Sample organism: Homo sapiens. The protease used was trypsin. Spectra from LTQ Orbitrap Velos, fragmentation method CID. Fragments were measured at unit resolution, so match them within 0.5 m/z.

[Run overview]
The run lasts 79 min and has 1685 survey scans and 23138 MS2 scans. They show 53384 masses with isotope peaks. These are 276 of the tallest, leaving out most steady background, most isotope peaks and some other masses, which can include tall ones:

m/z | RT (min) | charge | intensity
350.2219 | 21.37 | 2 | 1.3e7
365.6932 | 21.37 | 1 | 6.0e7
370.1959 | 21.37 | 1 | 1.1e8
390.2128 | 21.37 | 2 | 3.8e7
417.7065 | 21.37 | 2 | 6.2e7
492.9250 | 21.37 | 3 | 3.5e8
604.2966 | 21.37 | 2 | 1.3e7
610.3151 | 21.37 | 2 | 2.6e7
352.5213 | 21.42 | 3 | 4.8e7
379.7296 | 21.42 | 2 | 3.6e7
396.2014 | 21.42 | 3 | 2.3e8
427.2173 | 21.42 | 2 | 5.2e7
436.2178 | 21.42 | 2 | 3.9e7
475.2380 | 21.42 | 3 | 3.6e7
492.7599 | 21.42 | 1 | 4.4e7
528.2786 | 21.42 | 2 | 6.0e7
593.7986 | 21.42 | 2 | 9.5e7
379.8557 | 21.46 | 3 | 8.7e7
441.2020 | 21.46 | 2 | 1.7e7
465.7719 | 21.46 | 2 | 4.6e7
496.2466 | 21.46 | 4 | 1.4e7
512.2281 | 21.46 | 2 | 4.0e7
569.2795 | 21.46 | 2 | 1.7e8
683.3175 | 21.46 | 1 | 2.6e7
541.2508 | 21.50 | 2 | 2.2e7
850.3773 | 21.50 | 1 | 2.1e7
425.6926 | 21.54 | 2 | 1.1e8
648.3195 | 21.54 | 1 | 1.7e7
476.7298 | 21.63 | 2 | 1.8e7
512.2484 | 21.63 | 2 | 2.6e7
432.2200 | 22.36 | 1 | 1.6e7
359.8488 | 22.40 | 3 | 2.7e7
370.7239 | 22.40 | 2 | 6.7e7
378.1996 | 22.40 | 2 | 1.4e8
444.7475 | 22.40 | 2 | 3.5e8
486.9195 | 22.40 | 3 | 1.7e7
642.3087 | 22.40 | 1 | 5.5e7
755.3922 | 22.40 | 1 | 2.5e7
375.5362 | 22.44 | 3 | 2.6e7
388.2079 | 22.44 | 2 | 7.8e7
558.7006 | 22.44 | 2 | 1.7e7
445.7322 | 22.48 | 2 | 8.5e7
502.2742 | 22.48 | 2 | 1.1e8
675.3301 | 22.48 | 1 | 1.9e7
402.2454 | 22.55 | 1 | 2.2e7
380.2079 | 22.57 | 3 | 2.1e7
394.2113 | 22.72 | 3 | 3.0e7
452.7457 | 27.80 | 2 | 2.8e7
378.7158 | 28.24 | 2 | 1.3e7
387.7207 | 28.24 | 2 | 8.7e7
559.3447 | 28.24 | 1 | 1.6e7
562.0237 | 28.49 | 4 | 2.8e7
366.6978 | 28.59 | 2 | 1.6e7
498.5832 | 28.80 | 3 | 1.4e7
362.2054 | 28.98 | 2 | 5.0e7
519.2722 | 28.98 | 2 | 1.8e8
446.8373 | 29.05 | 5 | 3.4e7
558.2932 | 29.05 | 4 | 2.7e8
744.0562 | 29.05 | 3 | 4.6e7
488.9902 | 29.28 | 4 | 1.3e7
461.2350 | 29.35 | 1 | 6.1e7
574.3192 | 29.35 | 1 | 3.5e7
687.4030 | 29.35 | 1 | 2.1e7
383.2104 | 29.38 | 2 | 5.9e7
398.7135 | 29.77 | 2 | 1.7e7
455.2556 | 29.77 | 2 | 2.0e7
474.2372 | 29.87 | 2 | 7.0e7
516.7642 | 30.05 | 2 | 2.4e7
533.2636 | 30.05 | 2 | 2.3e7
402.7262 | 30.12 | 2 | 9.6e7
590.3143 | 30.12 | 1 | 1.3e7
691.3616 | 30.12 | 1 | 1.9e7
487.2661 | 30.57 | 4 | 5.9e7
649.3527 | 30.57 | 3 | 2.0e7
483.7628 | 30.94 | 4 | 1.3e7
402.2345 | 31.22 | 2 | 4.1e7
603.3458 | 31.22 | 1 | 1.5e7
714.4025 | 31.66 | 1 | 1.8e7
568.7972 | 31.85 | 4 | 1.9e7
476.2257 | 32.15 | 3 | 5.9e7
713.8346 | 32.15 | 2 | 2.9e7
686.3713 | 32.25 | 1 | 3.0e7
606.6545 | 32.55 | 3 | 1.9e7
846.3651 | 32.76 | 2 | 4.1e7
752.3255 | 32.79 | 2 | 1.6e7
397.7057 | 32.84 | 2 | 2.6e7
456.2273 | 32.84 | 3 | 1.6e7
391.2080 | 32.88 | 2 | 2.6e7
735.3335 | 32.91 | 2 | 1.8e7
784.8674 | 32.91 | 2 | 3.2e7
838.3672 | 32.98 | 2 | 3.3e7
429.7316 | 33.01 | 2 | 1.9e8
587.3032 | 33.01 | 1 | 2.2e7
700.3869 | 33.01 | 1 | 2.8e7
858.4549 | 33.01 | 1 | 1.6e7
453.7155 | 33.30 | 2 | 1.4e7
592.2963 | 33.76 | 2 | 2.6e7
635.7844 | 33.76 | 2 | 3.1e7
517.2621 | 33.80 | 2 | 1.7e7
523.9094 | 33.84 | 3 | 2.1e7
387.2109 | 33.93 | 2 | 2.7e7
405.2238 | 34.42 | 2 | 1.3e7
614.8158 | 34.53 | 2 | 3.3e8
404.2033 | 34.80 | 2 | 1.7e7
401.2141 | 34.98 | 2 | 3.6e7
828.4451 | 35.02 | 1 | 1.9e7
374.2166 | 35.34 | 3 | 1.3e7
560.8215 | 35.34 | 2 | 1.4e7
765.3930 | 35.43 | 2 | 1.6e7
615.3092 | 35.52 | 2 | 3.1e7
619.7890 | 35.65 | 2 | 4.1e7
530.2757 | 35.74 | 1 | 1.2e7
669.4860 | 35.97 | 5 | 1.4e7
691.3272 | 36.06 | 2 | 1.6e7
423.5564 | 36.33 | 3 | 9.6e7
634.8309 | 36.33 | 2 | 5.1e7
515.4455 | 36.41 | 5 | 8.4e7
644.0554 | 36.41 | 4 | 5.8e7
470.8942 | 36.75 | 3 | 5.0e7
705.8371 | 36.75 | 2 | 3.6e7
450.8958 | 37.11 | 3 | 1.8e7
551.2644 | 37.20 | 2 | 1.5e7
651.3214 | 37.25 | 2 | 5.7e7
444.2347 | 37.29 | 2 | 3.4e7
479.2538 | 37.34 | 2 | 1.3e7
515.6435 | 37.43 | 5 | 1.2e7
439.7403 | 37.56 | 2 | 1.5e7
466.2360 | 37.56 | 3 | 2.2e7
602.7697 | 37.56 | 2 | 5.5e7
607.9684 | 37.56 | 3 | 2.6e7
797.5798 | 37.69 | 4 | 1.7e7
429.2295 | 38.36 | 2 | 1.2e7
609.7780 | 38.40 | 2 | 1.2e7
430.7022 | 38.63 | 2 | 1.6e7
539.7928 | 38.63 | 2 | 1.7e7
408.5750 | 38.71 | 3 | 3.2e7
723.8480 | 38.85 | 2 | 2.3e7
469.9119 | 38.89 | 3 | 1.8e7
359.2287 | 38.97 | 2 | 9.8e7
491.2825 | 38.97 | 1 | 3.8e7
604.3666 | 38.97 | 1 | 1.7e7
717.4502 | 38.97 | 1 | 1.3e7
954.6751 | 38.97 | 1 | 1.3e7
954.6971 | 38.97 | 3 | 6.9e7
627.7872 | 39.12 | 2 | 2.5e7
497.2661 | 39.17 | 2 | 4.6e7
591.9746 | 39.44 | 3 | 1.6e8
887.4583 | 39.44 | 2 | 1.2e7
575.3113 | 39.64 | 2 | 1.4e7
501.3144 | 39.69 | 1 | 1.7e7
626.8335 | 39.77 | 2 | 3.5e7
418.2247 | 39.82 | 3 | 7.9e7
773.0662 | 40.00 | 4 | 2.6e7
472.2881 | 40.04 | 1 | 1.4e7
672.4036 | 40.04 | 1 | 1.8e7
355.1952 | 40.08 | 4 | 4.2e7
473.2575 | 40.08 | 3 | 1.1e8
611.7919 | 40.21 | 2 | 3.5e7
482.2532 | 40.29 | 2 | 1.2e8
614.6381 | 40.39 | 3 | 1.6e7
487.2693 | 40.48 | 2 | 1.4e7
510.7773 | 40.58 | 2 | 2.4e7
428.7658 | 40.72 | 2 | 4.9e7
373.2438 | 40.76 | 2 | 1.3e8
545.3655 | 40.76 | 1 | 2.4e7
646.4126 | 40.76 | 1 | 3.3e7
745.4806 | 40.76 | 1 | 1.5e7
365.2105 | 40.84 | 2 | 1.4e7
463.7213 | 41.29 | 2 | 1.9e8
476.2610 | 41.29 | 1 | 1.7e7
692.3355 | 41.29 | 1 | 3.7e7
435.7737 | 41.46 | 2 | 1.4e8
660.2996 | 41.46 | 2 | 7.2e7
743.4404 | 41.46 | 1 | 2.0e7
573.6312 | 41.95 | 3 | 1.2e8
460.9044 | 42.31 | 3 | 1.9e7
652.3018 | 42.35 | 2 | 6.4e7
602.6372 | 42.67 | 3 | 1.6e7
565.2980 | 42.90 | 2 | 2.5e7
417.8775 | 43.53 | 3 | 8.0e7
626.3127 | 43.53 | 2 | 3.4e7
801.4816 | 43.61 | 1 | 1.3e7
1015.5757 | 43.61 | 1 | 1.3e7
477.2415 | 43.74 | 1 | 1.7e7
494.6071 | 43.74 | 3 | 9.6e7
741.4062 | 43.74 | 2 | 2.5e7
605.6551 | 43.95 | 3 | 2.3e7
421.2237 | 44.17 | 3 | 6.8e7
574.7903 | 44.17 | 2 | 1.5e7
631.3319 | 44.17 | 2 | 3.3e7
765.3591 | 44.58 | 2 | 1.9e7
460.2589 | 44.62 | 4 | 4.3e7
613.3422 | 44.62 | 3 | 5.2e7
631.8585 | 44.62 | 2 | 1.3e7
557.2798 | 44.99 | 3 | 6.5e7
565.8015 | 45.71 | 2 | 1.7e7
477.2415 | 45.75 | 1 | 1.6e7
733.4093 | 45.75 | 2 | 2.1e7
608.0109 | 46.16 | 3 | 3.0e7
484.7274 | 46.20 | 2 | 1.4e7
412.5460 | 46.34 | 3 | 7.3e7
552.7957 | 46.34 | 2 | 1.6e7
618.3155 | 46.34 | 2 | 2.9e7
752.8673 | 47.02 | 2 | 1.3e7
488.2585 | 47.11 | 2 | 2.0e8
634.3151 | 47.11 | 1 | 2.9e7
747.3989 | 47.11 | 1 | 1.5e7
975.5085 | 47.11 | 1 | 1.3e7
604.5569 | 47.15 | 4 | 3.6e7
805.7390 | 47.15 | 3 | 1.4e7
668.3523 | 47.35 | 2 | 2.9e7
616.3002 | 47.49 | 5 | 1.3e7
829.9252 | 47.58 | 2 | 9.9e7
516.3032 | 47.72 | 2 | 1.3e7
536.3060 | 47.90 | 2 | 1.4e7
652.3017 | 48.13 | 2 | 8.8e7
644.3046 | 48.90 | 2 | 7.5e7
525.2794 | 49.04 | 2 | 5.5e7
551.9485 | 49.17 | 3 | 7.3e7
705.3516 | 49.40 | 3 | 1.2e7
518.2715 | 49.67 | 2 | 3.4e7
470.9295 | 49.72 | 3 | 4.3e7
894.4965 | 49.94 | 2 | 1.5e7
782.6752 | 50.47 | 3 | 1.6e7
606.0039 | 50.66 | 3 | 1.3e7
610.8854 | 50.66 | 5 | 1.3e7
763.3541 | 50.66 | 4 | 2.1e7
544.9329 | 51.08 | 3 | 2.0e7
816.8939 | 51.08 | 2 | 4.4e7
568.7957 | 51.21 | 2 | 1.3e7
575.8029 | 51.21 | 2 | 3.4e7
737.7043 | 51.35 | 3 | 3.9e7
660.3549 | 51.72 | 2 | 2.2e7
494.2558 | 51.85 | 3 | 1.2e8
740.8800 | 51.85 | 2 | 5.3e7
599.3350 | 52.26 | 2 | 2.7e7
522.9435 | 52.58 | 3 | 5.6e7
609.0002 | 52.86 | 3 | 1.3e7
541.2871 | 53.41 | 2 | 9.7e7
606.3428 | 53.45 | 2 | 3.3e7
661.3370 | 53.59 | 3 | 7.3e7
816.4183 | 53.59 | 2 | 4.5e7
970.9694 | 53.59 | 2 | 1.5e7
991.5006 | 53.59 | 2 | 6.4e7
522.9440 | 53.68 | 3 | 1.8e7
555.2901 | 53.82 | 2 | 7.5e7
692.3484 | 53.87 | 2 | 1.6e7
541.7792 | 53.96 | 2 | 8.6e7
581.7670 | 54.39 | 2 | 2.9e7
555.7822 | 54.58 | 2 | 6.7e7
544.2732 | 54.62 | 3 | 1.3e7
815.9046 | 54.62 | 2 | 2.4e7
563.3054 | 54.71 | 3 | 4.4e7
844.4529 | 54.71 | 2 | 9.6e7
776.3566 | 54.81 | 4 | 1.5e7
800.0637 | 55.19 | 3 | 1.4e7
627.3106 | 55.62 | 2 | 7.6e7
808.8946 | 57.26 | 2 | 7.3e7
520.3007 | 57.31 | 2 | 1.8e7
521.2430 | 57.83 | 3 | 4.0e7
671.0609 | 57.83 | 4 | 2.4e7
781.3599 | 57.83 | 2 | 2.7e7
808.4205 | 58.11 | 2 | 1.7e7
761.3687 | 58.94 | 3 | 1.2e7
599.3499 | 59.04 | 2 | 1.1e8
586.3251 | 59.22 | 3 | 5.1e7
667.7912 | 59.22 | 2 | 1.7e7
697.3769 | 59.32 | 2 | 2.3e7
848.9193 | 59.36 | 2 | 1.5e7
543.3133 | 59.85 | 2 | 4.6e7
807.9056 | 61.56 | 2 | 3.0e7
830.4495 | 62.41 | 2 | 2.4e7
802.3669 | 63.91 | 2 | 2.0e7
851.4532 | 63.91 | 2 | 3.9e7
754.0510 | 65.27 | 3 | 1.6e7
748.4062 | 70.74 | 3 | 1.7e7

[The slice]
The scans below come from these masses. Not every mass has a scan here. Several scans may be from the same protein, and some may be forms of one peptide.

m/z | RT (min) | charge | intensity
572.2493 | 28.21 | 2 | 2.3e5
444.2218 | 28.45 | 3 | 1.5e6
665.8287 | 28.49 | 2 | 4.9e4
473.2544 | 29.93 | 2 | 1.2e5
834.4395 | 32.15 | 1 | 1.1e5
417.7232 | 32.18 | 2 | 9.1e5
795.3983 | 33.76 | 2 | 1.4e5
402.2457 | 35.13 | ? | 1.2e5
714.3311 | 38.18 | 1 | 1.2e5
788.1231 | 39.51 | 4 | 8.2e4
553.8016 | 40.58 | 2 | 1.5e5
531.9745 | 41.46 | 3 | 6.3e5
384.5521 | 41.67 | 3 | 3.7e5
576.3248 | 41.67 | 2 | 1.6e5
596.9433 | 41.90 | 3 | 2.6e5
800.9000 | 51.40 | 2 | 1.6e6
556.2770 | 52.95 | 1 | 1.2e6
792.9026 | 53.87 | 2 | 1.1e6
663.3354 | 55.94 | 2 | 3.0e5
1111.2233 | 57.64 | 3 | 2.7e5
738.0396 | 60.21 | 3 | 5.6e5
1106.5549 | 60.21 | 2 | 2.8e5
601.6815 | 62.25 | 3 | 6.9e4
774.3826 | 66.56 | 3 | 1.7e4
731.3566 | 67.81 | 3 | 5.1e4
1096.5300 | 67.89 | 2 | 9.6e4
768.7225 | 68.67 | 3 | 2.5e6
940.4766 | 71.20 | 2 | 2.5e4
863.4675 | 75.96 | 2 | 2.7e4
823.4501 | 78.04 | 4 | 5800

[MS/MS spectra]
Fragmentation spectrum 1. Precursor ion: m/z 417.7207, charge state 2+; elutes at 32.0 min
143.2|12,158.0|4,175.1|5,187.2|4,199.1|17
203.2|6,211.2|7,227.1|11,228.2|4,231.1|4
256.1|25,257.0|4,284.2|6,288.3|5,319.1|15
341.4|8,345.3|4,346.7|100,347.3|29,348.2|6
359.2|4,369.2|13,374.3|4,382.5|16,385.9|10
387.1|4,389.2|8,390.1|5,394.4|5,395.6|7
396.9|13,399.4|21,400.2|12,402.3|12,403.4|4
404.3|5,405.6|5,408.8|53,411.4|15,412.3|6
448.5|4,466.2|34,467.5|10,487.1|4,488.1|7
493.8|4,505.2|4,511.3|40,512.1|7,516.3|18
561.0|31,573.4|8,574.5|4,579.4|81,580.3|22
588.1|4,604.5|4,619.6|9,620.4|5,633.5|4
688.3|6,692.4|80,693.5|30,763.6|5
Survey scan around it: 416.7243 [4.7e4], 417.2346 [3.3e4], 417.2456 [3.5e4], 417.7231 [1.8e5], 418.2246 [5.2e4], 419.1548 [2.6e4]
Potential peptides:
1) AAILM[+15.9949]GDK (prob. 99%)
Protein: Heat shock 70 kDa protein 1A (HSPA1A, P0DMV8) (or a close relative)
Annotated peaks:
| m/z | ion |
|---|---|
| 319.1 | y3 |
| 466.2 | y4 |
| 579.4 | y5 |
| 692.4 | y6 |
| 346.7 | y6++ |
| 382.5 | y7++ |
| 143.2 | b2 |
| 256.1 | b3 |
| 369.2 | b4 |
| 516.3 | b5 |
| 573.4 | b6 |
| 688.3 | b7 |
| 408.8 | parent-H2O++ |
| 574.5 | b6 isotope |
| 580.3 | y5 isotope |
| 693.5 | y6 isotope |

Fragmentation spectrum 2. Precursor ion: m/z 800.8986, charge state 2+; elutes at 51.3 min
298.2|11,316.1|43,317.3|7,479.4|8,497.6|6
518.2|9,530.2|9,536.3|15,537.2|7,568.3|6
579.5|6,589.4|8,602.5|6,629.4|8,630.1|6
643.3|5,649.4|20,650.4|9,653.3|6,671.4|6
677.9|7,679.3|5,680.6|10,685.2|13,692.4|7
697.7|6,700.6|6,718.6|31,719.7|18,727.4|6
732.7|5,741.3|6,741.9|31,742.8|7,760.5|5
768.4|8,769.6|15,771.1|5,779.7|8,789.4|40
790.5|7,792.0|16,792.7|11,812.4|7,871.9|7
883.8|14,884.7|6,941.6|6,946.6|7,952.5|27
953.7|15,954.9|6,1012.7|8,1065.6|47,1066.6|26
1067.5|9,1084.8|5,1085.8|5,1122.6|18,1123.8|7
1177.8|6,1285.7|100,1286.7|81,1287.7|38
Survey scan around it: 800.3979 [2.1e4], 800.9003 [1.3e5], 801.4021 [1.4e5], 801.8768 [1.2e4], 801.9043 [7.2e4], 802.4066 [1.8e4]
Potential peptides:
1) M[+15.9949]KEIAEAYLGYPVT (prob. 99%)
Protein: Heat shock 70 kDa protein 1A (HSPA1A, P0DMV8)
Annotated peaks:
| m/z | ion |
|---|---|
| 316.1 | y3 |
| 479.4 | y4 |
| 536.3 | y5 |
| 649.4 | y6 |
| 812.4 | y7 |
| 883.8 | y8 |
| 1012.7 | y9 |
| 727.4 | y13++ |
| 518.2 | b4 |
| 589.4 | b5 |
| 718.6 | b6 |
| 789.4 | b7 |
| 952.5 | b8 |
| 1065.6 | b9 |
| 1122.6 | b10 |
| 1285.7 | b11 |
| 298.2 | y3-H2O |
| 792.0 | parent-H2O++ |
| 537.2 | y5 isotope |
| 650.4 | y6 isotope |
| 719.7 | b6 isotope |
| 790.5 | b7 isotope |
| 884.7 | y8 isotope |
| 1066.6 | b9 isotope |
| 1123.8 | b10 isotope |
| 1286.7 | b11 isotope |

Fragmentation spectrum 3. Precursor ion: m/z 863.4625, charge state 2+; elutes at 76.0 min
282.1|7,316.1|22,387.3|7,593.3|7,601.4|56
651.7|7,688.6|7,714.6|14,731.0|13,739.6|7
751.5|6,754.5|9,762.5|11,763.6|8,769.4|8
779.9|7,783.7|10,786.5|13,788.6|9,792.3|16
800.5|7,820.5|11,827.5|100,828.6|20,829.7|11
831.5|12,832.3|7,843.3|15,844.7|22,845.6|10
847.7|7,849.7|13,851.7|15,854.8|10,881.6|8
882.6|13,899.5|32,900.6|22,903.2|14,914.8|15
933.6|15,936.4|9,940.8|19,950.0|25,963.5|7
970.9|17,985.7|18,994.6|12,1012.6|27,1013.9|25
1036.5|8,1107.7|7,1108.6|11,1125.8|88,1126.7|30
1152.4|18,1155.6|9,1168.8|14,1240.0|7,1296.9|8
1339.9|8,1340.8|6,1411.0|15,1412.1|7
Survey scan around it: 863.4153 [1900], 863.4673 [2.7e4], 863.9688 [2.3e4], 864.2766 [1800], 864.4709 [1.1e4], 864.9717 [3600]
Potential peptides:
1) SENVQDLLLLDVAPLS (prob. 99%)
Protein: Heat shock 70 kDa protein 1A (HSPA1A, P0DMV8)
Annotated peaks:
| m/z | ion |
|---|---|
| 316.1 | y3 |
| 387.3 | y4 |
| 601.4 | y6 |
| 714.6 | y7 |
| 827.5 | y8 |
| 940.8 | y9 |
| 1168.8 | y11 |
| 1296.9 | y12 |
| 786.5 | b7 |
| 899.5 | b8 |
| 1012.6 | b9 |
| 1125.8 | b10 |
| 1339.9 | b12 |
| 1411.0 | b13 |
| 769.4 | b7-NH3 |
| 881.6 | b8-H2O |
| 882.6 | b8-NH3 |
| 994.6 | b9-H2O |
| 1107.7 | b10-H2O |
| 1108.6 | b10-NH3 |
| 854.8 | parent-H2O++ |
| 828.6 | y8 isotope |
| 900.6 | b8 isotope |
| 1126.7 | b10 isotope |
| 1340.8 | b12 isotope |
| 1412.1 | b13 isotope |

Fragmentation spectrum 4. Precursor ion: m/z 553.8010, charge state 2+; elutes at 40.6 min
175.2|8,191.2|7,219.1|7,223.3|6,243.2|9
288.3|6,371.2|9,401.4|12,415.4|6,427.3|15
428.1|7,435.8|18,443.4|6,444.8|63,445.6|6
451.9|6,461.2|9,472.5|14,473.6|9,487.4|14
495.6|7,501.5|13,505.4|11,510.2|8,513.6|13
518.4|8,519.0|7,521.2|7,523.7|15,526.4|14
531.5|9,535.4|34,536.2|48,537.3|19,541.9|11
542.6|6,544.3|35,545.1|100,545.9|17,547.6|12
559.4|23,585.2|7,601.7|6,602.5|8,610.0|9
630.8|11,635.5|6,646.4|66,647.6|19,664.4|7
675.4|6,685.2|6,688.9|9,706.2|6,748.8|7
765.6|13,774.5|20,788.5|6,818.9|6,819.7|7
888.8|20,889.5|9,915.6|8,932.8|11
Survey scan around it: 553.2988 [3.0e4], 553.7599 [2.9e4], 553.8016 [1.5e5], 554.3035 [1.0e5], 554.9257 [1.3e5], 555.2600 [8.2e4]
Potential peptides:
1) AFNQSSALIR (prob. 99%)
Protein: Zinc finger protein 397 (ZNF397, Q8NF99)
Annotated peaks:
| m/z | ion |
|---|---|
| 175.2 | y1 |
| 288.3 | y2 |
| 401.4 | y3 |
| 472.5 | y4 |
| 559.4 | y5 |
| 646.4 | y6 |
| 774.5 | y7 |
| 888.8 | y8 |
| 444.8 | y8++ |
| 518.4 | y9++ |
| 219.1 | b2 |
| 461.2 | b4 |
| 635.5 | b6 |
| 706.2 | b7 |
| 932.8 | b9 |
| 443.4 | b4-H2O |
| 915.6 | b9-NH3 |
| 191.2 | a2 |
| 545.1 | parent-H2O++ |
| 647.6 | y6 isotope |

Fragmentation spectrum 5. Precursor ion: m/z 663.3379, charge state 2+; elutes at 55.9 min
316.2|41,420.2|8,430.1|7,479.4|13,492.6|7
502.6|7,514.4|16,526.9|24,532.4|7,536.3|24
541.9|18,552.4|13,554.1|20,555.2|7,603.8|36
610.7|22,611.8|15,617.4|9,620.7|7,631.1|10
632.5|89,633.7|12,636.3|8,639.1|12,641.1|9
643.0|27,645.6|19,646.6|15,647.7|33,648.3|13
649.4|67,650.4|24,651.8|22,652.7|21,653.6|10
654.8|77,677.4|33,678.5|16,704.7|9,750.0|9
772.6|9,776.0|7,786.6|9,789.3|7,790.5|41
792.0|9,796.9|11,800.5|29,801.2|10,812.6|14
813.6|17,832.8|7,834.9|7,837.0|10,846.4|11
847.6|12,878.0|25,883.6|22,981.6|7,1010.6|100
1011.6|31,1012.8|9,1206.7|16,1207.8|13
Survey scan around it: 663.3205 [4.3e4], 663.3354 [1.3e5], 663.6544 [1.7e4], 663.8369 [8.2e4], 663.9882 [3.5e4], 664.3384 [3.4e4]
Relative to scan 2, the neutral mass is about 275.12 Da lighter. The peaks in common include that scan's y3, y4, y5, y6, y7 and y8. Shifted by that mass: scan 2's b7 to 514.4 (b5 here), b8 to 677.4 (b6 here), b9 to 790.5 (b7 here), b10 to 847.6 (b8 here), b11 to 1010.6 (b9 here).
Potential peptides:
1) EIAEAYLGYPVT (prob. 99%)
Protein: Heat shock 70 kDa protein 1A (HSPA1A, P0DMV8)
Annotated peaks:
| m/z | ion |
|---|---|
| 316.2 | y3 |
| 479.4 | y4 |
| 536.3 | y5 |
| 649.4 | y6 |
| 812.6 | y7 |
| 883.6 | y8 |
| 514.4 | b5 |
| 677.4 | b6 |
| 790.5 | b7 |
| 847.6 | b8 |
| 1010.6 | b9 |
| 1206.7 | b11 |
| 654.8 | parent-H2O++ |
| 650.4 | y6 isotope |
| 678.5 | b6 isotope |
| 1011.6 | b9 isotope |
| 1207.8 | b11 isotope |

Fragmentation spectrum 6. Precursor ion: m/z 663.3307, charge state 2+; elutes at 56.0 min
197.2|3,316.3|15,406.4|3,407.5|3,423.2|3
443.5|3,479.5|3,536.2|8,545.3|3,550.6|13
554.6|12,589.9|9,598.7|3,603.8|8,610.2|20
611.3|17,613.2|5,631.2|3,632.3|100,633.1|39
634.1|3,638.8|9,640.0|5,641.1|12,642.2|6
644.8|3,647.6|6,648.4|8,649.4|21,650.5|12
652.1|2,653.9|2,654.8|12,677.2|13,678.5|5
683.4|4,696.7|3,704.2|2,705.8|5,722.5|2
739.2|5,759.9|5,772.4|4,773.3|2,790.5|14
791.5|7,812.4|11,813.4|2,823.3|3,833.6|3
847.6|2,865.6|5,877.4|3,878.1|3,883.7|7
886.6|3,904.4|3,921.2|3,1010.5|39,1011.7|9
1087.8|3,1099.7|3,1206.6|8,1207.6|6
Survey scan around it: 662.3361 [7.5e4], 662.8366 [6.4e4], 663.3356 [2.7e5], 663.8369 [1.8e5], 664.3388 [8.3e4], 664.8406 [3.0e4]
The same precursor as scan 5 and at about the same time. Shared peaks include scan 5's b8, b9, b11, y3, y5, y6, y7 and y8.
Potential peptides:
1) EIAEAYLGYPVT (prob. 99%)
Protein: Heat shock 70 kDa protein 1A (HSPA1A, P0DMV8)
Annotated peaks:
| m/z | ion |
|---|---|
| 316.3 | y3 |
| 536.2 | y5 |
| 649.4 | y6 |
| 812.4 | y7 |
| 883.7 | y8 |
| 677.2 | b6 |
| 790.5 | b7 |
| 847.6 | b8 |
| 1010.5 | b9 |
| 1206.6 | b11 |
| 772.4 | b7-H2O |
| 773.3 | b7-H2O isotope |
| 791.5 | b7 isotope |
| 813.4 | y7 isotope |
| 1011.7 | b9 isotope |
| 1207.6 | b11 isotope |

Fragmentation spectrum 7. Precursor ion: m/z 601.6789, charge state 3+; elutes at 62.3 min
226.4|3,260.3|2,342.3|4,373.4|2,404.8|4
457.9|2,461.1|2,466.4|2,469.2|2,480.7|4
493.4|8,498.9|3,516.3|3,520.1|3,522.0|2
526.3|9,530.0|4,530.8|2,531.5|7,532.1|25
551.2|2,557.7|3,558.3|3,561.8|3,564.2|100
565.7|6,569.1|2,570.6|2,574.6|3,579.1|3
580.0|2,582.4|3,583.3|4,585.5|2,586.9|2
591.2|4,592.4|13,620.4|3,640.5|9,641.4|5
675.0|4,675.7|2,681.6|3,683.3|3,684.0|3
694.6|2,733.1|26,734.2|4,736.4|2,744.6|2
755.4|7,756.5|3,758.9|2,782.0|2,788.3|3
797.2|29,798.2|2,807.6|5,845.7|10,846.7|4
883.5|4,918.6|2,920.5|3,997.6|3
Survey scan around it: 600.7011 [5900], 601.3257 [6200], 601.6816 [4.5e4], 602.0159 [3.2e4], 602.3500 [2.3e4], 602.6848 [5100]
Potential peptides:
1) IPKVQKLLQDFFNGR (prob. 99%)
Protein: Heat shock 70 kDa protein 1A (HSPA1A, P0DMV8)
Annotated peaks:
| m/z | ion |
|---|---|
| 493.4 | y4 |
| 640.5 | y5 |
| 755.4 | y6 |
| 883.5 | y7 |
| 498.9 | y8++ |
| 733.1 | y12++ |
| 797.2 | y13++ |
| 532.1 | y13+++ |
| 845.7 | y14++ |
| 564.2 | y14+++ |
| 694.6 | b6 |
| 807.6 | b7 |
| 641.4 | y5 isotope |
| 756.5 | y6 isotope |

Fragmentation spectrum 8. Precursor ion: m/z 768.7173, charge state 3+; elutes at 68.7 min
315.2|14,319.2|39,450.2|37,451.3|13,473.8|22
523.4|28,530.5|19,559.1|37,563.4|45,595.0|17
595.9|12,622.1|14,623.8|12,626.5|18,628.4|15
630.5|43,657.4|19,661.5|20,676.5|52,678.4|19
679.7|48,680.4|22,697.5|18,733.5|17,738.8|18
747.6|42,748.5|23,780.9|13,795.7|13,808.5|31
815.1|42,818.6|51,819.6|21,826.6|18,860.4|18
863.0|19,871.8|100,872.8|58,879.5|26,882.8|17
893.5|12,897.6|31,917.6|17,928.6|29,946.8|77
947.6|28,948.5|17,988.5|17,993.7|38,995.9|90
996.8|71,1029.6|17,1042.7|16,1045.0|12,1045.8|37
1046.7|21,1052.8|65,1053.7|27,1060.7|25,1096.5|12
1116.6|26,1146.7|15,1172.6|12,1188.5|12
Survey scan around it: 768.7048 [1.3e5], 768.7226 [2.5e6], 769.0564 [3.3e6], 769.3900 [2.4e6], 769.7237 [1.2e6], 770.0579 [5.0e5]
Potential peptides:
1) SINPDEAVAYGAAVQAAILMGDK (prob. 99%)
Protein: Heat shock 70 kDa protein 1A (HSPA1A, P0DMV8) (or a close relative)
Annotated peaks:
| m/z | ion |
|---|---|
| 319.2 | y3 |
| 450.2 | y4 |
| 563.4 | y5 |
| 676.5 | y6 |
| 747.6 | y7 |
| 818.6 | y8 |
| 946.8 | y9 |
| 1045.8 | y10 |
| 523.4 | y10++ |
| 1116.6 | y11 |
| 559.1 | y11++ |
| 995.9 | y20++ |
| 1052.8 | y21++ |
| 315.2 | b3 |
| 826.6 | b8 |
| 897.6 | b9 |
| 1060.7 | b10 |
| 1188.5 | b12 |
| 630.5 | b13++ |
| 679.7 | b14++ |
| 815.1 | b17++ |
| 871.8 | b18++ |
| 993.7 | b20++ |
| 808.5 | b8-H2O |
| 879.5 | b9-H2O |
| 628.4 | a6 |
| 451.3 | y4 isotope |
| 748.5 | y7 isotope |
| 819.6 | y8 isotope |
| 947.6 | y9 isotope |
| 1046.7 | y10 isotope |

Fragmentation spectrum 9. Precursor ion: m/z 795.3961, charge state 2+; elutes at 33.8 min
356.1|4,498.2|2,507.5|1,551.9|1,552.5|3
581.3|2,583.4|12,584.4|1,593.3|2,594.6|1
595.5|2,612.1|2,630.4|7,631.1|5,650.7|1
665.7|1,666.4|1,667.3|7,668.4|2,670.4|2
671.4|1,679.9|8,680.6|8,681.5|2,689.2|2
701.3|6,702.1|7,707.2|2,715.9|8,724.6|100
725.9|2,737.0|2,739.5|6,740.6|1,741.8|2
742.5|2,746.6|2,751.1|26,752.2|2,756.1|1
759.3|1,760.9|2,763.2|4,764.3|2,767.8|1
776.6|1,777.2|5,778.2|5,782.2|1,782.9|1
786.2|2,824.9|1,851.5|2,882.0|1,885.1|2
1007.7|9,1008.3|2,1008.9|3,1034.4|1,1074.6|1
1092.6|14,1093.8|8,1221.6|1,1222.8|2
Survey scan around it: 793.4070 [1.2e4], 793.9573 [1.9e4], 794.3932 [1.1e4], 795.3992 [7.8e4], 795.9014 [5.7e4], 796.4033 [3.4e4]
Potential peptides:
1) AAPEEPQQRPPEAVA (prob. 99%)
Protein: E3 ubiquitin-protein ligase ZFP91 (ZFP91, Q96JP5)
Annotated peaks:
| m/z | ion |
|---|---|
| 583.4 | y6 |
| 739.5 | y7 |
| 1092.6 | y10 |
| 724.6 | y13++ |
| 498.2 | b5 |
| 595.5 | b6 |
| 851.5 | b8 |
| 1007.7 | b9 |
| 751.1 | b14++ or y14-H2O++ |
| 584.4 | y6 isotope |
| 740.6 | y7 isotope |
| 1093.8 | y10 isotope |

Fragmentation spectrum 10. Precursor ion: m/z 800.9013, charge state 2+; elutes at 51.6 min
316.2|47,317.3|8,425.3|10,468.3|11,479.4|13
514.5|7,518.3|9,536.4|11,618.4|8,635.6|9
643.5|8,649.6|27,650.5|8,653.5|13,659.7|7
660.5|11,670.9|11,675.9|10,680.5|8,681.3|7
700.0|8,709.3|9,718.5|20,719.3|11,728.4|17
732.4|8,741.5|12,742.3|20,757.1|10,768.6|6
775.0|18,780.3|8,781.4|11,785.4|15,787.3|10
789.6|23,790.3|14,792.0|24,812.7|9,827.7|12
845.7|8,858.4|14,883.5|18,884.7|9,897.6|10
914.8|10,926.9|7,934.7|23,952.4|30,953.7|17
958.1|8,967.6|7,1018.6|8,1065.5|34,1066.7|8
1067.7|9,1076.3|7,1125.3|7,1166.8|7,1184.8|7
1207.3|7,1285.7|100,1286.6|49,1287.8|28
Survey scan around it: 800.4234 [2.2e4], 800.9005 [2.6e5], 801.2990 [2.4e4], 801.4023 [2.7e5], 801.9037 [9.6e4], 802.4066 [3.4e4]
The same precursor as scan 2 and at about the same time. The peaks in common include scan 2's b9, b11, y3, y4, y5, y6, y7 and y8.
Potential peptides:
1) M[+15.9949]KEIAEAYLGYPVT (prob. 99%)
Protein: Heat shock 70 kDa protein 1A (HSPA1A, P0DMV8)
Annotated peaks:
| m/z | ion |
|---|---|
| 316.2 | y3 |
| 479.4 | y4 |
| 536.4 | y5 |
| 649.6 | y6 |
| 812.7 | y7 |
| 883.5 | y8 |
| 518.3 | b4 |
| 718.5 | b6 |
| 789.6 | b7 |
| 952.4 | b8 |
| 1065.5 | b9 |
| 1285.7 | b11 |
| 792.0 | parent-H2O++ |
| 650.5 | y6 isotope |
| 719.3 | b6 isotope |
| 1066.7 | b9 isotope |
| 1286.6 | b11 isotope |

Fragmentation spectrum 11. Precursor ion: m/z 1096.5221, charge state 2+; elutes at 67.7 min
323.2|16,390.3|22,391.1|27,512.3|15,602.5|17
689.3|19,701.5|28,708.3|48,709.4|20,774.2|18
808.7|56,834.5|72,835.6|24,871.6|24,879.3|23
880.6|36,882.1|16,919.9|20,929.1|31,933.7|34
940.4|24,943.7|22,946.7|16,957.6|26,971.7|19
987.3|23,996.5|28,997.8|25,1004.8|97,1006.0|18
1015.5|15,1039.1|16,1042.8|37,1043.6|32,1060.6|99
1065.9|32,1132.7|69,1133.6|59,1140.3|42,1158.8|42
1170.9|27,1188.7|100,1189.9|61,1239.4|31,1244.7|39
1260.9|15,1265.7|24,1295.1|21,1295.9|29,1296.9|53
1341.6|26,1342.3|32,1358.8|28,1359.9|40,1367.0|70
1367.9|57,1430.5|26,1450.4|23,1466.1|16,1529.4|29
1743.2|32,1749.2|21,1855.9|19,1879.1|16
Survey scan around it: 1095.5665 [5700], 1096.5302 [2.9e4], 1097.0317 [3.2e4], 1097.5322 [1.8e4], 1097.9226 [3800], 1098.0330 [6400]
Compared with scan 8, the neutral mass is about 112.10 Da lighter. Shared peaks include scan 8's b10 and b12. Moved by the same mass: that scan's y9 to 834.5 (y8 here), y10 to 933.7 (y9 here), y11 to 1004.8 (y10 here).
Potential peptides:
1) SINPDEAVAYGAAVQAAILM[+15.9949]GD (prob. 90%)
Protein: Heat shock 70 kDa protein 1A (HSPA1A, P0DMV8) (or a close relative)
Annotated peaks:
| m/z | ion |
|---|---|
| 834.5 | y8 |
| 933.7 | y9 |
| 1004.8 | y10 |
| 1132.7 | y12 |
| 1295.9 | y13 |
| 1367.0 | y14 |
| 1060.6 | b10 |
| 1188.7 | b12 |
| 1358.8 | b14 |
| 880.6 | b9-NH3 |
| 835.6 | y8 isotope |
| 1006.0 | y10 isotope |
| 1133.6 | y12 isotope |
| 1189.9 | b12 isotope |
| 1367.9 | y14 isotope |

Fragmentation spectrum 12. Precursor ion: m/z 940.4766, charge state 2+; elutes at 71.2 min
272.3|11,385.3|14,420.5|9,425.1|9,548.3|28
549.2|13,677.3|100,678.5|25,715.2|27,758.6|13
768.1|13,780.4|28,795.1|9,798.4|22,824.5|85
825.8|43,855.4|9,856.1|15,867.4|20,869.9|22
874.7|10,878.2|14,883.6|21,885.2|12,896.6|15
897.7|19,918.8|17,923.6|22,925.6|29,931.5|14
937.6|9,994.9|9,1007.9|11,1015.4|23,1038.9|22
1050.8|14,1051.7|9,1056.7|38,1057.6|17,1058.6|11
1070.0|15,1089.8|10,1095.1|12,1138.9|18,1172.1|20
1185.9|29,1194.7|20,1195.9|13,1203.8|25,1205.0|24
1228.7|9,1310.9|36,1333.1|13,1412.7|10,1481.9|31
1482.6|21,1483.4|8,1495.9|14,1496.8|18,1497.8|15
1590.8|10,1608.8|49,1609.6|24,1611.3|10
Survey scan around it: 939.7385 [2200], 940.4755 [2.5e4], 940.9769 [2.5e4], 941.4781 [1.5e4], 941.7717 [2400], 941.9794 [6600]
Potential peptides:
1) ADVLGDDGSLLFEYLPR (prob. 99%)
Protein: Zinc finger and BTB domain-containing protein 46 (ZBTB46, Q86UZ6)
Annotated peaks:
| m/z | ion |
|---|---|
| 272.3 | y2 |
| 385.3 | y3 |
| 548.3 | y4 |
| 677.3 | y5 |
| 824.5 | y6 |
| 937.6 | y7 |
| 1050.8 | y8 |
| 1194.7 | y10 |
| 1481.9 | y13 |
| 798.4 | y14++ |
| 1056.7 | b11 |
| 1203.8 | b12 |
| 1495.9 | b14 |
| 1608.8 | b15 |
| 925.6 | b10-H2O |
| 1590.8 | b15-H2O |
| 931.5 | parent-H2O++ |
| 549.2 | y4 isotope |
| 1051.7 | y8 isotope |
| 1057.6 | b11 isotope |
| 1195.9 | y10 isotope |
| 1609.6 | b15 isotope |

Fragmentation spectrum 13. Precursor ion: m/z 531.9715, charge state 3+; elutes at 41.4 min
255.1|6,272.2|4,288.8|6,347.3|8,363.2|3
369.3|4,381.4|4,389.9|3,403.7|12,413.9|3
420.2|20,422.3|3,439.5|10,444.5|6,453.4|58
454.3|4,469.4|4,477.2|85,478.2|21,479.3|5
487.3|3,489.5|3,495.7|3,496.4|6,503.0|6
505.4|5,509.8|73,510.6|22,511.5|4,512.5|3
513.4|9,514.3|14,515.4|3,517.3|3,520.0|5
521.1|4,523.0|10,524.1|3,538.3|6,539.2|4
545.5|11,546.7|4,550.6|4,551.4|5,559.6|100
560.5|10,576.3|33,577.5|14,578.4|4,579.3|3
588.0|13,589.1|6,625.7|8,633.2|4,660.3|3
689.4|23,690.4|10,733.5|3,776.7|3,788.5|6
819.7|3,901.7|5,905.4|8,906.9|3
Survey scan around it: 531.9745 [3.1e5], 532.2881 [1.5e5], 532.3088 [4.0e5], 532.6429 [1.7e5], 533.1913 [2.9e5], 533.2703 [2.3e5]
Potential peptides:
1) KAQIHDLVLVGGSTR (prob. 99%)
Protein: Heat shock 70 kDa protein 1A (HSPA1A, P0DMV8)
Annotated peaks:
| m/z | ion |
|---|---|
| 363.2 | y3 |
| 420.2 | y4 |
| 477.2 | y5 |
| 576.3 | y6 |
| 689.4 | y7 |
| 733.5 | y14++ |
| 403.7 | b7++ |
| 905.4 | b8 |
| 453.4 | b8++ |
| 509.8 | b9++ |
| 559.6 | b10++ |
| 588.0 | b11++ |
| 478.2 | y5 isotope |
| 690.4 | y7 isotope |

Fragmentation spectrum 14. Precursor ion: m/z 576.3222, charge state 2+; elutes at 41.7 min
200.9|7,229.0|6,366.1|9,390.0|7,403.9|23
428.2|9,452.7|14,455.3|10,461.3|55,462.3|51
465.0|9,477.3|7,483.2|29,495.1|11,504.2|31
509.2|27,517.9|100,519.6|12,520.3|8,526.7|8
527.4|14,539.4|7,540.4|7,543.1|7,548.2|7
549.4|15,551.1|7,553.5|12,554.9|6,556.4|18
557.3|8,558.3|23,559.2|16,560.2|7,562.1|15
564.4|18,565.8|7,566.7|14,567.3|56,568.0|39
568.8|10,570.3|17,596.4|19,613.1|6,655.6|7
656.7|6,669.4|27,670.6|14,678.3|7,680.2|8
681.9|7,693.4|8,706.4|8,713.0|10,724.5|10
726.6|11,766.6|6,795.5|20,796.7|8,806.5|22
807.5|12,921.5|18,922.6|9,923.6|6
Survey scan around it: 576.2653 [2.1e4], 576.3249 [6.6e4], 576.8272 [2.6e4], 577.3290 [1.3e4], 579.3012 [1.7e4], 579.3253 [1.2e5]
Potential peptides:
1) LDKAQIHDLV (prob. 99%)
Protein: Heat shock 70 kDa protein 1A (HSPA1A, P0DMV8)
Annotated peaks:
| m/z | ion |
|---|---|
| 483.2 | y4 |
| 596.4 | y5 |
| 724.5 | y6 |
| 795.5 | y7 |
| 229.0 | b2 |
| 428.2 | b4 |
| 556.4 | b5 |
| 669.4 | b6 |
| 806.5 | b7 |
| 403.9 | b7++ |
| 921.5 | b8 |
| 461.3 | b8++ |
| 517.9 | b9++ |
| 706.4 | y6-H2O |
| 539.4 | b5-NH3 |
| 567.3 | parent-H2O++ |
| 557.3 | b5 isotope |
| 670.6 | b6 isotope |
| 796.7 | y7 isotope |
| 807.5 | b7 isotope |
| 922.6 | b8 isotope |

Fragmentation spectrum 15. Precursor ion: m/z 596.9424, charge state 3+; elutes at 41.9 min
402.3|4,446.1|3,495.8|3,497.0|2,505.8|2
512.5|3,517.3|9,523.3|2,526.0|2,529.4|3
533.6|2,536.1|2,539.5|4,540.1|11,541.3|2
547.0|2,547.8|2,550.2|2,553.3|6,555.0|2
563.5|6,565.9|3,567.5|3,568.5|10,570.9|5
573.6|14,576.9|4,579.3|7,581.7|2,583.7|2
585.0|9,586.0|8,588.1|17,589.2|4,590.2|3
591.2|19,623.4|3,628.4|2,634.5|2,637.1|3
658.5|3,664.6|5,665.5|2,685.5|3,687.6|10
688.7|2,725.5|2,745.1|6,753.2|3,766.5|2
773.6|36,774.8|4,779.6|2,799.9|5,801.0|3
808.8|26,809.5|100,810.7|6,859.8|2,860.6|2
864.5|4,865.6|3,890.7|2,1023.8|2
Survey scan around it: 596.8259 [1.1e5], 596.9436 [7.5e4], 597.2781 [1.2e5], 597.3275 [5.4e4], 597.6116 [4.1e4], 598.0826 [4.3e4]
Potential peptides:
1) ATAGDTHLGGEDFDNRL (prob. 99%)
Protein: Heat shock 70 kDa protein 1A (HSPA1A, P0DMV8) (or a close relative)
Annotated peaks:
| m/z | ion |
|---|---|
| 402.3 | y3 |
| 568.5 | y10++ |
| 687.6 | y12++ |
| 773.6 | y14++ |
| 808.8 | y15++ |
| 573.6 | y16+++ |
| 517.3 | y4 or b6 |
| 591.2 | parent-H2O+++ |

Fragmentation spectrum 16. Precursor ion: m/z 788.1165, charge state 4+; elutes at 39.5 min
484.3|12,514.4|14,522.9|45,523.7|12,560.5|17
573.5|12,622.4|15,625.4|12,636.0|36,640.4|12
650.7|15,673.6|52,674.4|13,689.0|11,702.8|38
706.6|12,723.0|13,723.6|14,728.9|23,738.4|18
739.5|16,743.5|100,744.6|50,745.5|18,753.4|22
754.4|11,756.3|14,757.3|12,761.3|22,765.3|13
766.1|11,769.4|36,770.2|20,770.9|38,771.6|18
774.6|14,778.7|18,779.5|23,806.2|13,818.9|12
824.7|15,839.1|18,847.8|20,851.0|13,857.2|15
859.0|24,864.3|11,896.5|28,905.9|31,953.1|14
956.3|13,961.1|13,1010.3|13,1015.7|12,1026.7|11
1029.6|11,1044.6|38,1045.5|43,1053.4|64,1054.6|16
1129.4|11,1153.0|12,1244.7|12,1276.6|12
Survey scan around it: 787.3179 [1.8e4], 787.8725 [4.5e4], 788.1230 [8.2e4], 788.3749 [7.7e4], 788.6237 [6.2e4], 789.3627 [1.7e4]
Potential peptides:
1) VDLHTSGEHSELVQ[+0.9840]EENLSPGTQTPSNDK (prob. 30%)
2) VDLHTSGEHSELVQEEN[+0.9840]LSPGTQTPSNDK (prob. 30%)
3) VDLHTSGEHSELVQEENLSPGTQTPSNDK with an M+1 precursor (prob. 20%)
4) other (prob. 20%)
Protein: Zinc finger protein 281 (ZNF281, Q9Y2X9)
Annotated peaks, taking the likeliest candidate:
| m/z | ion |
|---|---|
| 1044.6 | y10 |
| 522.9 | y10++ |
| 1244.7 | y12 |
| 636.0 | b17+++ |
| 1010.3 | b18++ |
| 673.6 | b18+++ |
| 1053.4 | b19++ |
| 1045.5 | b10-H2O |
| 702.8 | b13++ or b19+++ |
| 896.5 | b16++ or b25+++ |

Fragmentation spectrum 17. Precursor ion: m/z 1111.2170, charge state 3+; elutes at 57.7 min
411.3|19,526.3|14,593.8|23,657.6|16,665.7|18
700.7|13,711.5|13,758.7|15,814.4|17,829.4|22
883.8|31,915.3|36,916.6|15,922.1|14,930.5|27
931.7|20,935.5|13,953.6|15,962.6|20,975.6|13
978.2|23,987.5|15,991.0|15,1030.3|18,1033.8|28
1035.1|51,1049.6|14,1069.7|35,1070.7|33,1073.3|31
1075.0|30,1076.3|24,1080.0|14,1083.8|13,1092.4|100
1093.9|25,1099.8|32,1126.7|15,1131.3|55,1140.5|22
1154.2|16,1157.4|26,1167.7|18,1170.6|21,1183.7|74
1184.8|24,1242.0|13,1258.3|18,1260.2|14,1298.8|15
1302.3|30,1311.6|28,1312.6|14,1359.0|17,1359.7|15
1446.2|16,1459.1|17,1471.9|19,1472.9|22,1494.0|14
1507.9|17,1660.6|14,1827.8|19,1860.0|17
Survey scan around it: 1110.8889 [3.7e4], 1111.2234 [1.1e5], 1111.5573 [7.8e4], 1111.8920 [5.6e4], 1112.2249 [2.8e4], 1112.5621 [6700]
Potential peptides:
1) RKELEQVC[+45.9877]N[+0.9840]PIISGLYQGAGGPGPGGFGAQGPK with an M+2 precursor (prob. 35%)
2) RKELEQVC[+45.9877]NPIISGLYQGAGGPGPGGFGAQGPK with an M+3 precursor (prob. 30%)
3) RKELEQVC[+45.9877]NPIISGLYQ[+0.9840]GAGGPGPGGFGAQGPK with an M+2 precursor (prob. 10%)
4) RKELEQ[+0.9840]VC[+45.9877]NPIISGLYQGAGGPGPGGFGAQGPK with an M+2 precursor (prob. 10%)
A deamidated peptide is hard to tell from a heavier isotope of the unmodified one.
Protein: Heat shock 70 kDa protein 1A (HSPA1A, P0DMV8)
Annotated peaks, taking the likeliest candidate:
| m/z | ion |
|---|---|
| 915.3 | y10 |
| 1069.7 | y12 |
| 1126.7 | y13 |
| 1183.7 | y14 |
| 1311.6 | y16 |
| 1860.0 | y21 |
| 930.5 | y21++ |
| 987.5 | y22++ |
| 1092.4 | y24++ |
| 1459.1 | y30++ |
| 883.8 | b7 |
| 1131.3 | b21++ |
| 411.3 | y4-H2O |
| 978.2 | y22-H2O++ |
| 1170.6 | b22-H2O++ |
| 1184.8 | y14 isotope |
| 1312.6 | y16 isotope |

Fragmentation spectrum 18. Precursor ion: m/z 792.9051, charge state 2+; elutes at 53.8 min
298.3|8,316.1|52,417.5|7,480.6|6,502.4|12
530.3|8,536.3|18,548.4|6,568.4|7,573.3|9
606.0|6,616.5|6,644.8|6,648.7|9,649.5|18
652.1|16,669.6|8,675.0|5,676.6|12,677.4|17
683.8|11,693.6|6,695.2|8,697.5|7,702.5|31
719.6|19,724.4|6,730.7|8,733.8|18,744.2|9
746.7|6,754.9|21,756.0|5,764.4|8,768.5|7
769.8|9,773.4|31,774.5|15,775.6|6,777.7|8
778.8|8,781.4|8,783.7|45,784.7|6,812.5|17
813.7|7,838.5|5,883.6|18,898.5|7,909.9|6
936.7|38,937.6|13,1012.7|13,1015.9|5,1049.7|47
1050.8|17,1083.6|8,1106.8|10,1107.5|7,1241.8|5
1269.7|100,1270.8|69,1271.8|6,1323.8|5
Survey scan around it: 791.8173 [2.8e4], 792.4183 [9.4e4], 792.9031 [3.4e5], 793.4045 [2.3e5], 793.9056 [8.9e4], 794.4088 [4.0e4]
Relative to scan 2, the neutral mass is about 15.99 Da lighter. Shared peaks include that scan's y3, y5, y6, y7, y8 and y9. Shifted by that mass: scan 2's b4 to 502.4, b5 to 573.3, b6 to 702.5, b7 to 773.4, b8 to 936.7.
Potential peptides:
1) MKEIAEAYLGYPVT (prob. 99%)
Protein: Heat shock 70 kDa protein 1A (HSPA1A, P0DMV8)
Annotated peaks:
| m/z | ion |
|---|---|
| 316.1 | y3 |
| 536.3 | y5 |
| 649.5 | y6 |
| 812.5 | y7 |
| 883.6 | y8 |
| 1012.7 | y9 |
| 1083.6 | y10 |
| 502.4 | b4 |
| 573.3 | b5 |
| 702.5 | b6 |
| 773.4 | b7 |
| 936.7 | b8 |
| 1049.7 | b9 |
| 1106.8 | b10 |
| 1269.7 | b11 |
| 298.3 | y3-H2O |
| 1241.8 | a11 |
| 783.7 | parent-H2O++ |
| 774.5 | b7 isotope |
| 937.6 | b8 isotope |
| 1050.8 | b9 isotope |
| 1270.8 | b11 isotope |

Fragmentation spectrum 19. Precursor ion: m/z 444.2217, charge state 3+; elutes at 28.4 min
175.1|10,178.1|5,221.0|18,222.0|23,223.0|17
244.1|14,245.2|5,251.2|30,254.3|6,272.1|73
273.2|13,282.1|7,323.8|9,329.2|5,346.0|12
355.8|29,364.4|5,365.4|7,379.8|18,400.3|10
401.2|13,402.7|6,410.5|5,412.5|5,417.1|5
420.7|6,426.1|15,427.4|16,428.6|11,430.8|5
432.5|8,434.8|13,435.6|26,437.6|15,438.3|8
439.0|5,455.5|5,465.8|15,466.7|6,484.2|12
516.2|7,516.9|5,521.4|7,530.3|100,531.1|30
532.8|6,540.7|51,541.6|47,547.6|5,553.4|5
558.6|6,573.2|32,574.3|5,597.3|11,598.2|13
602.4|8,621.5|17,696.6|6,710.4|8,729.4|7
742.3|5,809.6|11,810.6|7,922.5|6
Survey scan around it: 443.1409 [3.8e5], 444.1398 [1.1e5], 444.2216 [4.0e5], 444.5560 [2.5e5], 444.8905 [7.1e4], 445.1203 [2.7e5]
Potential peptides:
1) HLLGAEHGDEPR (prob. 99%)
Protein: WD repeat-containing protein 18 (WDR18, Q9BV38)
Annotated peaks:
| m/z | ion |
|---|---|
| 175.1 | y1 |
| 272.1 | y2 |
| 401.2 | y3 |
| 516.2 | y4 |
| 573.2 | y5 |
| 710.4 | y6 |
| 355.8 | y6++ |
| 484.2 | y9++ |
| 540.7 | y10++ |
| 597.3 | y11++ |
| 251.2 | b2 |
| 379.8 | b7++ |
| 465.8 | b9++ |
| 530.3 | b10++ |
| 574.3 | y5 isotope |

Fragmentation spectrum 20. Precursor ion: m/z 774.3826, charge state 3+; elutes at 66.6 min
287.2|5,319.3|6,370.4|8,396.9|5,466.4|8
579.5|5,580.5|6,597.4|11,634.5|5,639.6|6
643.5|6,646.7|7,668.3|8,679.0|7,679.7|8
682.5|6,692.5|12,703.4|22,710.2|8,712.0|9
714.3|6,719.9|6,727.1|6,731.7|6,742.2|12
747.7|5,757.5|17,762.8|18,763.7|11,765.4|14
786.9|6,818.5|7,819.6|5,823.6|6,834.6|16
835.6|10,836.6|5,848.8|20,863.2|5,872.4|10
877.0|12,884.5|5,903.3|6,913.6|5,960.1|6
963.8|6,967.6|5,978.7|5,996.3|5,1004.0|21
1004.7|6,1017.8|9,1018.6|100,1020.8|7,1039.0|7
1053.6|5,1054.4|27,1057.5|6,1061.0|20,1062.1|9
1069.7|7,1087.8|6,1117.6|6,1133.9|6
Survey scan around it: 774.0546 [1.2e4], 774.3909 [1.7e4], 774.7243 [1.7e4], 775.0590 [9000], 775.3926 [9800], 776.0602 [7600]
Relative to scan 8, this peptide measures about 17.00 Da heavier. The peaks in common include scan 8's y3. Shifted by that mass, divided by the ion's charge: scan 8's y9 to 963.8, y20++ to 1004.0, y21++ to 1061.0.
Potential peptides:
1) SINPDEAVAYGAAVQ[+0.9840]AAILM[+15.9949]GDK (prob. 90%)
Protein: Heat shock 70 kDa protein 1A (HSPA1A, P0DMV8) (or a close relative)
Annotated peaks:
| m/z | ion |
|---|---|
| 319.3 | y3 |
| 466.4 | y4 |
| 579.5 | y5 |
| 692.5 | y6 |
| 834.6 | y8 |
| 963.8 | y9 |
| 1004.0 | y20++ |
| 1061.0 | y21++ |
| 872.4 | b18++ |
| 835.6 | y8 isotope |

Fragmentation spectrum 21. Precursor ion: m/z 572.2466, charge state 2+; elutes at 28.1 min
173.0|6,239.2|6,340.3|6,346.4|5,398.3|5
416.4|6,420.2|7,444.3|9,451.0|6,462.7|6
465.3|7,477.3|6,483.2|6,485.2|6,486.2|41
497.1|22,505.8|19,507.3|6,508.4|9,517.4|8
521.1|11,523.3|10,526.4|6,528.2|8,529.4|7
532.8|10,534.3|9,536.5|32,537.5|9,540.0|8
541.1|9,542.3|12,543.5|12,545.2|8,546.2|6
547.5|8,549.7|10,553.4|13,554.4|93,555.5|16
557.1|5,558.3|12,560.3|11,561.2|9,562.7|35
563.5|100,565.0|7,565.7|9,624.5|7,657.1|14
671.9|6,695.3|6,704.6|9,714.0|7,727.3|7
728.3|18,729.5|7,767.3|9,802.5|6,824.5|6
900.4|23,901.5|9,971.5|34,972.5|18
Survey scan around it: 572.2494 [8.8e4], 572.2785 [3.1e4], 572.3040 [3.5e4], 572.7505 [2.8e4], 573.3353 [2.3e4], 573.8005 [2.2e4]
Potential peptides:
1) ATAGDTHLGGED (prob. 99%)
Protein: Heat shock 70 kDa protein 1A (HSPA1A, P0DMV8) (or a close relative)
Annotated peaks:
| m/z | ion |
|---|---|
| 728.3 | y7 |
| 900.4 | y9 |
| 451.0 | y9++ |
| 971.5 | y10 |
| 486.2 | y10++ |
| 536.5 | y11++ |
| 173.0 | b2 |
| 416.4 | b5 |
| 517.4 | b6 |
| 767.3 | b8 |
| 824.5 | b9 |
| 505.8 | b11++ |
| 398.3 | b5-H2O |
| 563.5 | parent-H2O++ |
| 729.5 | y7 isotope |
| 901.5 | y9 isotope |
| 972.5 | y10 isotope |

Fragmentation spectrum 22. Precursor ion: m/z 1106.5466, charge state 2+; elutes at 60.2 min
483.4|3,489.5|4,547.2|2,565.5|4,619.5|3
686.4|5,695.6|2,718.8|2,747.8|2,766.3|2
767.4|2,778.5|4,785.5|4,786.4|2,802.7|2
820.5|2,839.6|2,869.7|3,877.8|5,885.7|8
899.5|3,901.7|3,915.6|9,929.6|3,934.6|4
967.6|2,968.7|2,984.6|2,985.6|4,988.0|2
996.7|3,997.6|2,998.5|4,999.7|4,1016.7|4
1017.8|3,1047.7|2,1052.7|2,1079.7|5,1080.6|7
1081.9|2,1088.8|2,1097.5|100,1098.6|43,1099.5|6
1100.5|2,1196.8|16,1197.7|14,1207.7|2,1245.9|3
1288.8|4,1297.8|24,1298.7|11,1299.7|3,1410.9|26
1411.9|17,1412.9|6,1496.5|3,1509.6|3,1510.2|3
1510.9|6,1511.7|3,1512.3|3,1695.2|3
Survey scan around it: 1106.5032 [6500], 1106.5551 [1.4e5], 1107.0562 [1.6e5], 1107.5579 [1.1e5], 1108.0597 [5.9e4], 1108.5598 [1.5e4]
Potential peptides:
1) GYPVTNAVITVPAYFNDSQR (prob. 99%)
Protein: Heat shock 70 kDa protein 1A (HSPA1A, P0DMV8)
Annotated peaks:
| m/z | ion |
|---|---|
| 619.5 | y5 |
| 929.6 | y7 |
| 1196.8 | y10 |
| 1297.8 | y11 |
| 1410.9 | y12 |
| 996.7 | y18++ |
| 915.6 | b9 |
| 1016.7 | b10 |
| 1079.7 | y9-H2O |
| 1080.6 | y9-NH3 |
| 686.4 | b7-NH3 |
| 785.5 | b8-NH3 |
| 786.4 | b8-NH3 isotope |
| 1017.8 | b10 isotope |
| 1197.7 | y10 isotope |
| 1298.7 | y11 isotope |
| 1411.9 | y12 isotope |

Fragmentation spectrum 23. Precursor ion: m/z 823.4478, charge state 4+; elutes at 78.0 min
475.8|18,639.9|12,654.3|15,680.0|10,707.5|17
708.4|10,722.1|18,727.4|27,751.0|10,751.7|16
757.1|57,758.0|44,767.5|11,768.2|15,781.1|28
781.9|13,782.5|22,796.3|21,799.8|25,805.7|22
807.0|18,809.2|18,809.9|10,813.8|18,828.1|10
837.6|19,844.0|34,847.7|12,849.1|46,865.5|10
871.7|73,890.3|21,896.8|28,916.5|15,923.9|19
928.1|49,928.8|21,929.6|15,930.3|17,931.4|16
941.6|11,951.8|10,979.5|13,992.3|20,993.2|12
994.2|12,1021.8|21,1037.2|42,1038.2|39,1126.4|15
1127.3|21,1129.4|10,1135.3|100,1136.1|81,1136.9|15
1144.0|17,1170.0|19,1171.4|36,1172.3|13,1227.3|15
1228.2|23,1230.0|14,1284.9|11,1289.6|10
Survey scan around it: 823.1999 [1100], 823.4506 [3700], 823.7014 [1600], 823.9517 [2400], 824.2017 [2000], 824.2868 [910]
Potential peptides:
1) GPVTNAAILLAPVSMLSSDFRPSLPLPHFNK with an M+1 precursor (prob. 70%)
2) GPVTNAAILLAPVSMLSSDFRPSLPLPHFN[+0.9840]K (prob. 10%)
3) other (prob. 20%)
A deamidated peptide is hard to tell from a heavier isotope of the unmodified one.
Protein: WD repeat-containing protein 18 (WDR18, Q9BV38), if the peptide is right
Annotated peaks, taking the likeliest candidate:
| m/z | ion |
|---|---|
| 828.1 | y14++ |
| 871.7 | y15++ |
| 928.1 | y16++ |
| 1037.2 | y18++ |
| 1135.3 | y20++ |
| 757.1 | y20+++ |
| 1227.3 | y22++ |
| 837.6 | b9 |
| 1021.8 | b11 |

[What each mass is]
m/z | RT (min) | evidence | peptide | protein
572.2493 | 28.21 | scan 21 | ATAGDTHLGGED | HSPA1A (or a close relative)
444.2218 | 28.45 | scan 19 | HLLGAEHGDEPR | WDR18
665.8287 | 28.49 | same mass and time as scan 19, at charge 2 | HLLGAEHGDEPR | WDR18
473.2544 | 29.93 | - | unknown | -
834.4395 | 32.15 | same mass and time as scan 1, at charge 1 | AAILM[+15.9949]GDK | HSPA1A (or a close relative)
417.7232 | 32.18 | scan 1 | AAILM[+15.9949]GDK | HSPA1A (or a close relative)
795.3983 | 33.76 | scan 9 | AAPEEPQQRPPEAVA | ZFP91
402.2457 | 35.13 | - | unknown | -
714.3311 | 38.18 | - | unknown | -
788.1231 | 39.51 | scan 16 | VDLHTSGEHSELVQ[+0.9840]EENLSPGTQTPSNDK (modification uncertain) | ZNF281
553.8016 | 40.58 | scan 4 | AFNQSSALIR | ZNF397
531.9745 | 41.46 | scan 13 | KAQIHDLVLVGGSTR | HSPA1A
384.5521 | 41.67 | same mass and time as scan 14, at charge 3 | LDKAQIHDLV | HSPA1A
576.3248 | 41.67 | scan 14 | LDKAQIHDLV | HSPA1A
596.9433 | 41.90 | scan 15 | ATAGDTHLGGEDFDNRL | HSPA1A (or a close relative)
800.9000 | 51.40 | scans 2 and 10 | M[+15.9949]KEIAEAYLGYPVT | HSPA1A
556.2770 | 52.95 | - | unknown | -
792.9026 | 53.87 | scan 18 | MKEIAEAYLGYPVT | HSPA1A
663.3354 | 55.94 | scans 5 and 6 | EIAEAYLGYPVT | HSPA1A
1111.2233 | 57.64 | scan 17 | RKELEQVC[+45.9877]N[+0.9840]PIISGLYQGAGGPGPGGFGAQGPK with an M+2 precursor (uncertain) | HSPA1A
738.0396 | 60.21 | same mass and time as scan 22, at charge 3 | GYPVTNAVITVPAYFNDSQR | HSPA1A
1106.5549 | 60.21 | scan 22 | GYPVTNAVITVPAYFNDSQR | HSPA1A
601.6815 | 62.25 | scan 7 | IPKVQKLLQDFFNGR | HSPA1A
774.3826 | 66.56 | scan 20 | SINPDEAVAYGAAVQ[+0.9840]AAILM[+15.9949]GDK | HSPA1A (or a close relative)
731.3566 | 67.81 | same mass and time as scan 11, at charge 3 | SINPDEAVAYGAAVQAAILM[+15.9949]GD | HSPA1A (or a close relative)
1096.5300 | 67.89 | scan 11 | SINPDEAVAYGAAVQAAILM[+15.9949]GD | HSPA1A (or a close relative)
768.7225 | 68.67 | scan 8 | SINPDEAVAYGAAVQAAILMGDK | HSPA1A (or a close relative)
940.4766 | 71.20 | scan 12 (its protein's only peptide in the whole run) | ADVLGDDGSLLFEYLPR | ZBTB46 (rests on one peptide)
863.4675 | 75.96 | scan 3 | SENVQDLLLLDVAPLS | HSPA1A
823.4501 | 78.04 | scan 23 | GPVTNAAILLAPVSMLSSDFRPSLPLPHFNK with an M+1 precursor (uncertain) | WDR18, if the peptide is right

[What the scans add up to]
- Scans 1, 2, 3, 5, 6, 7, 8, 10, 11, 13, 14, 15, 17, 18, 20, 21 and 22: 13 peptides of Heat shock 70 kDa protein 1A (HSPA1A, P0DMV8). These scans cover residues 127-155, 221-237, 326-357, 362-400 and 596-628 of its 641 residues. 5 of the peptides could also come from a close relative.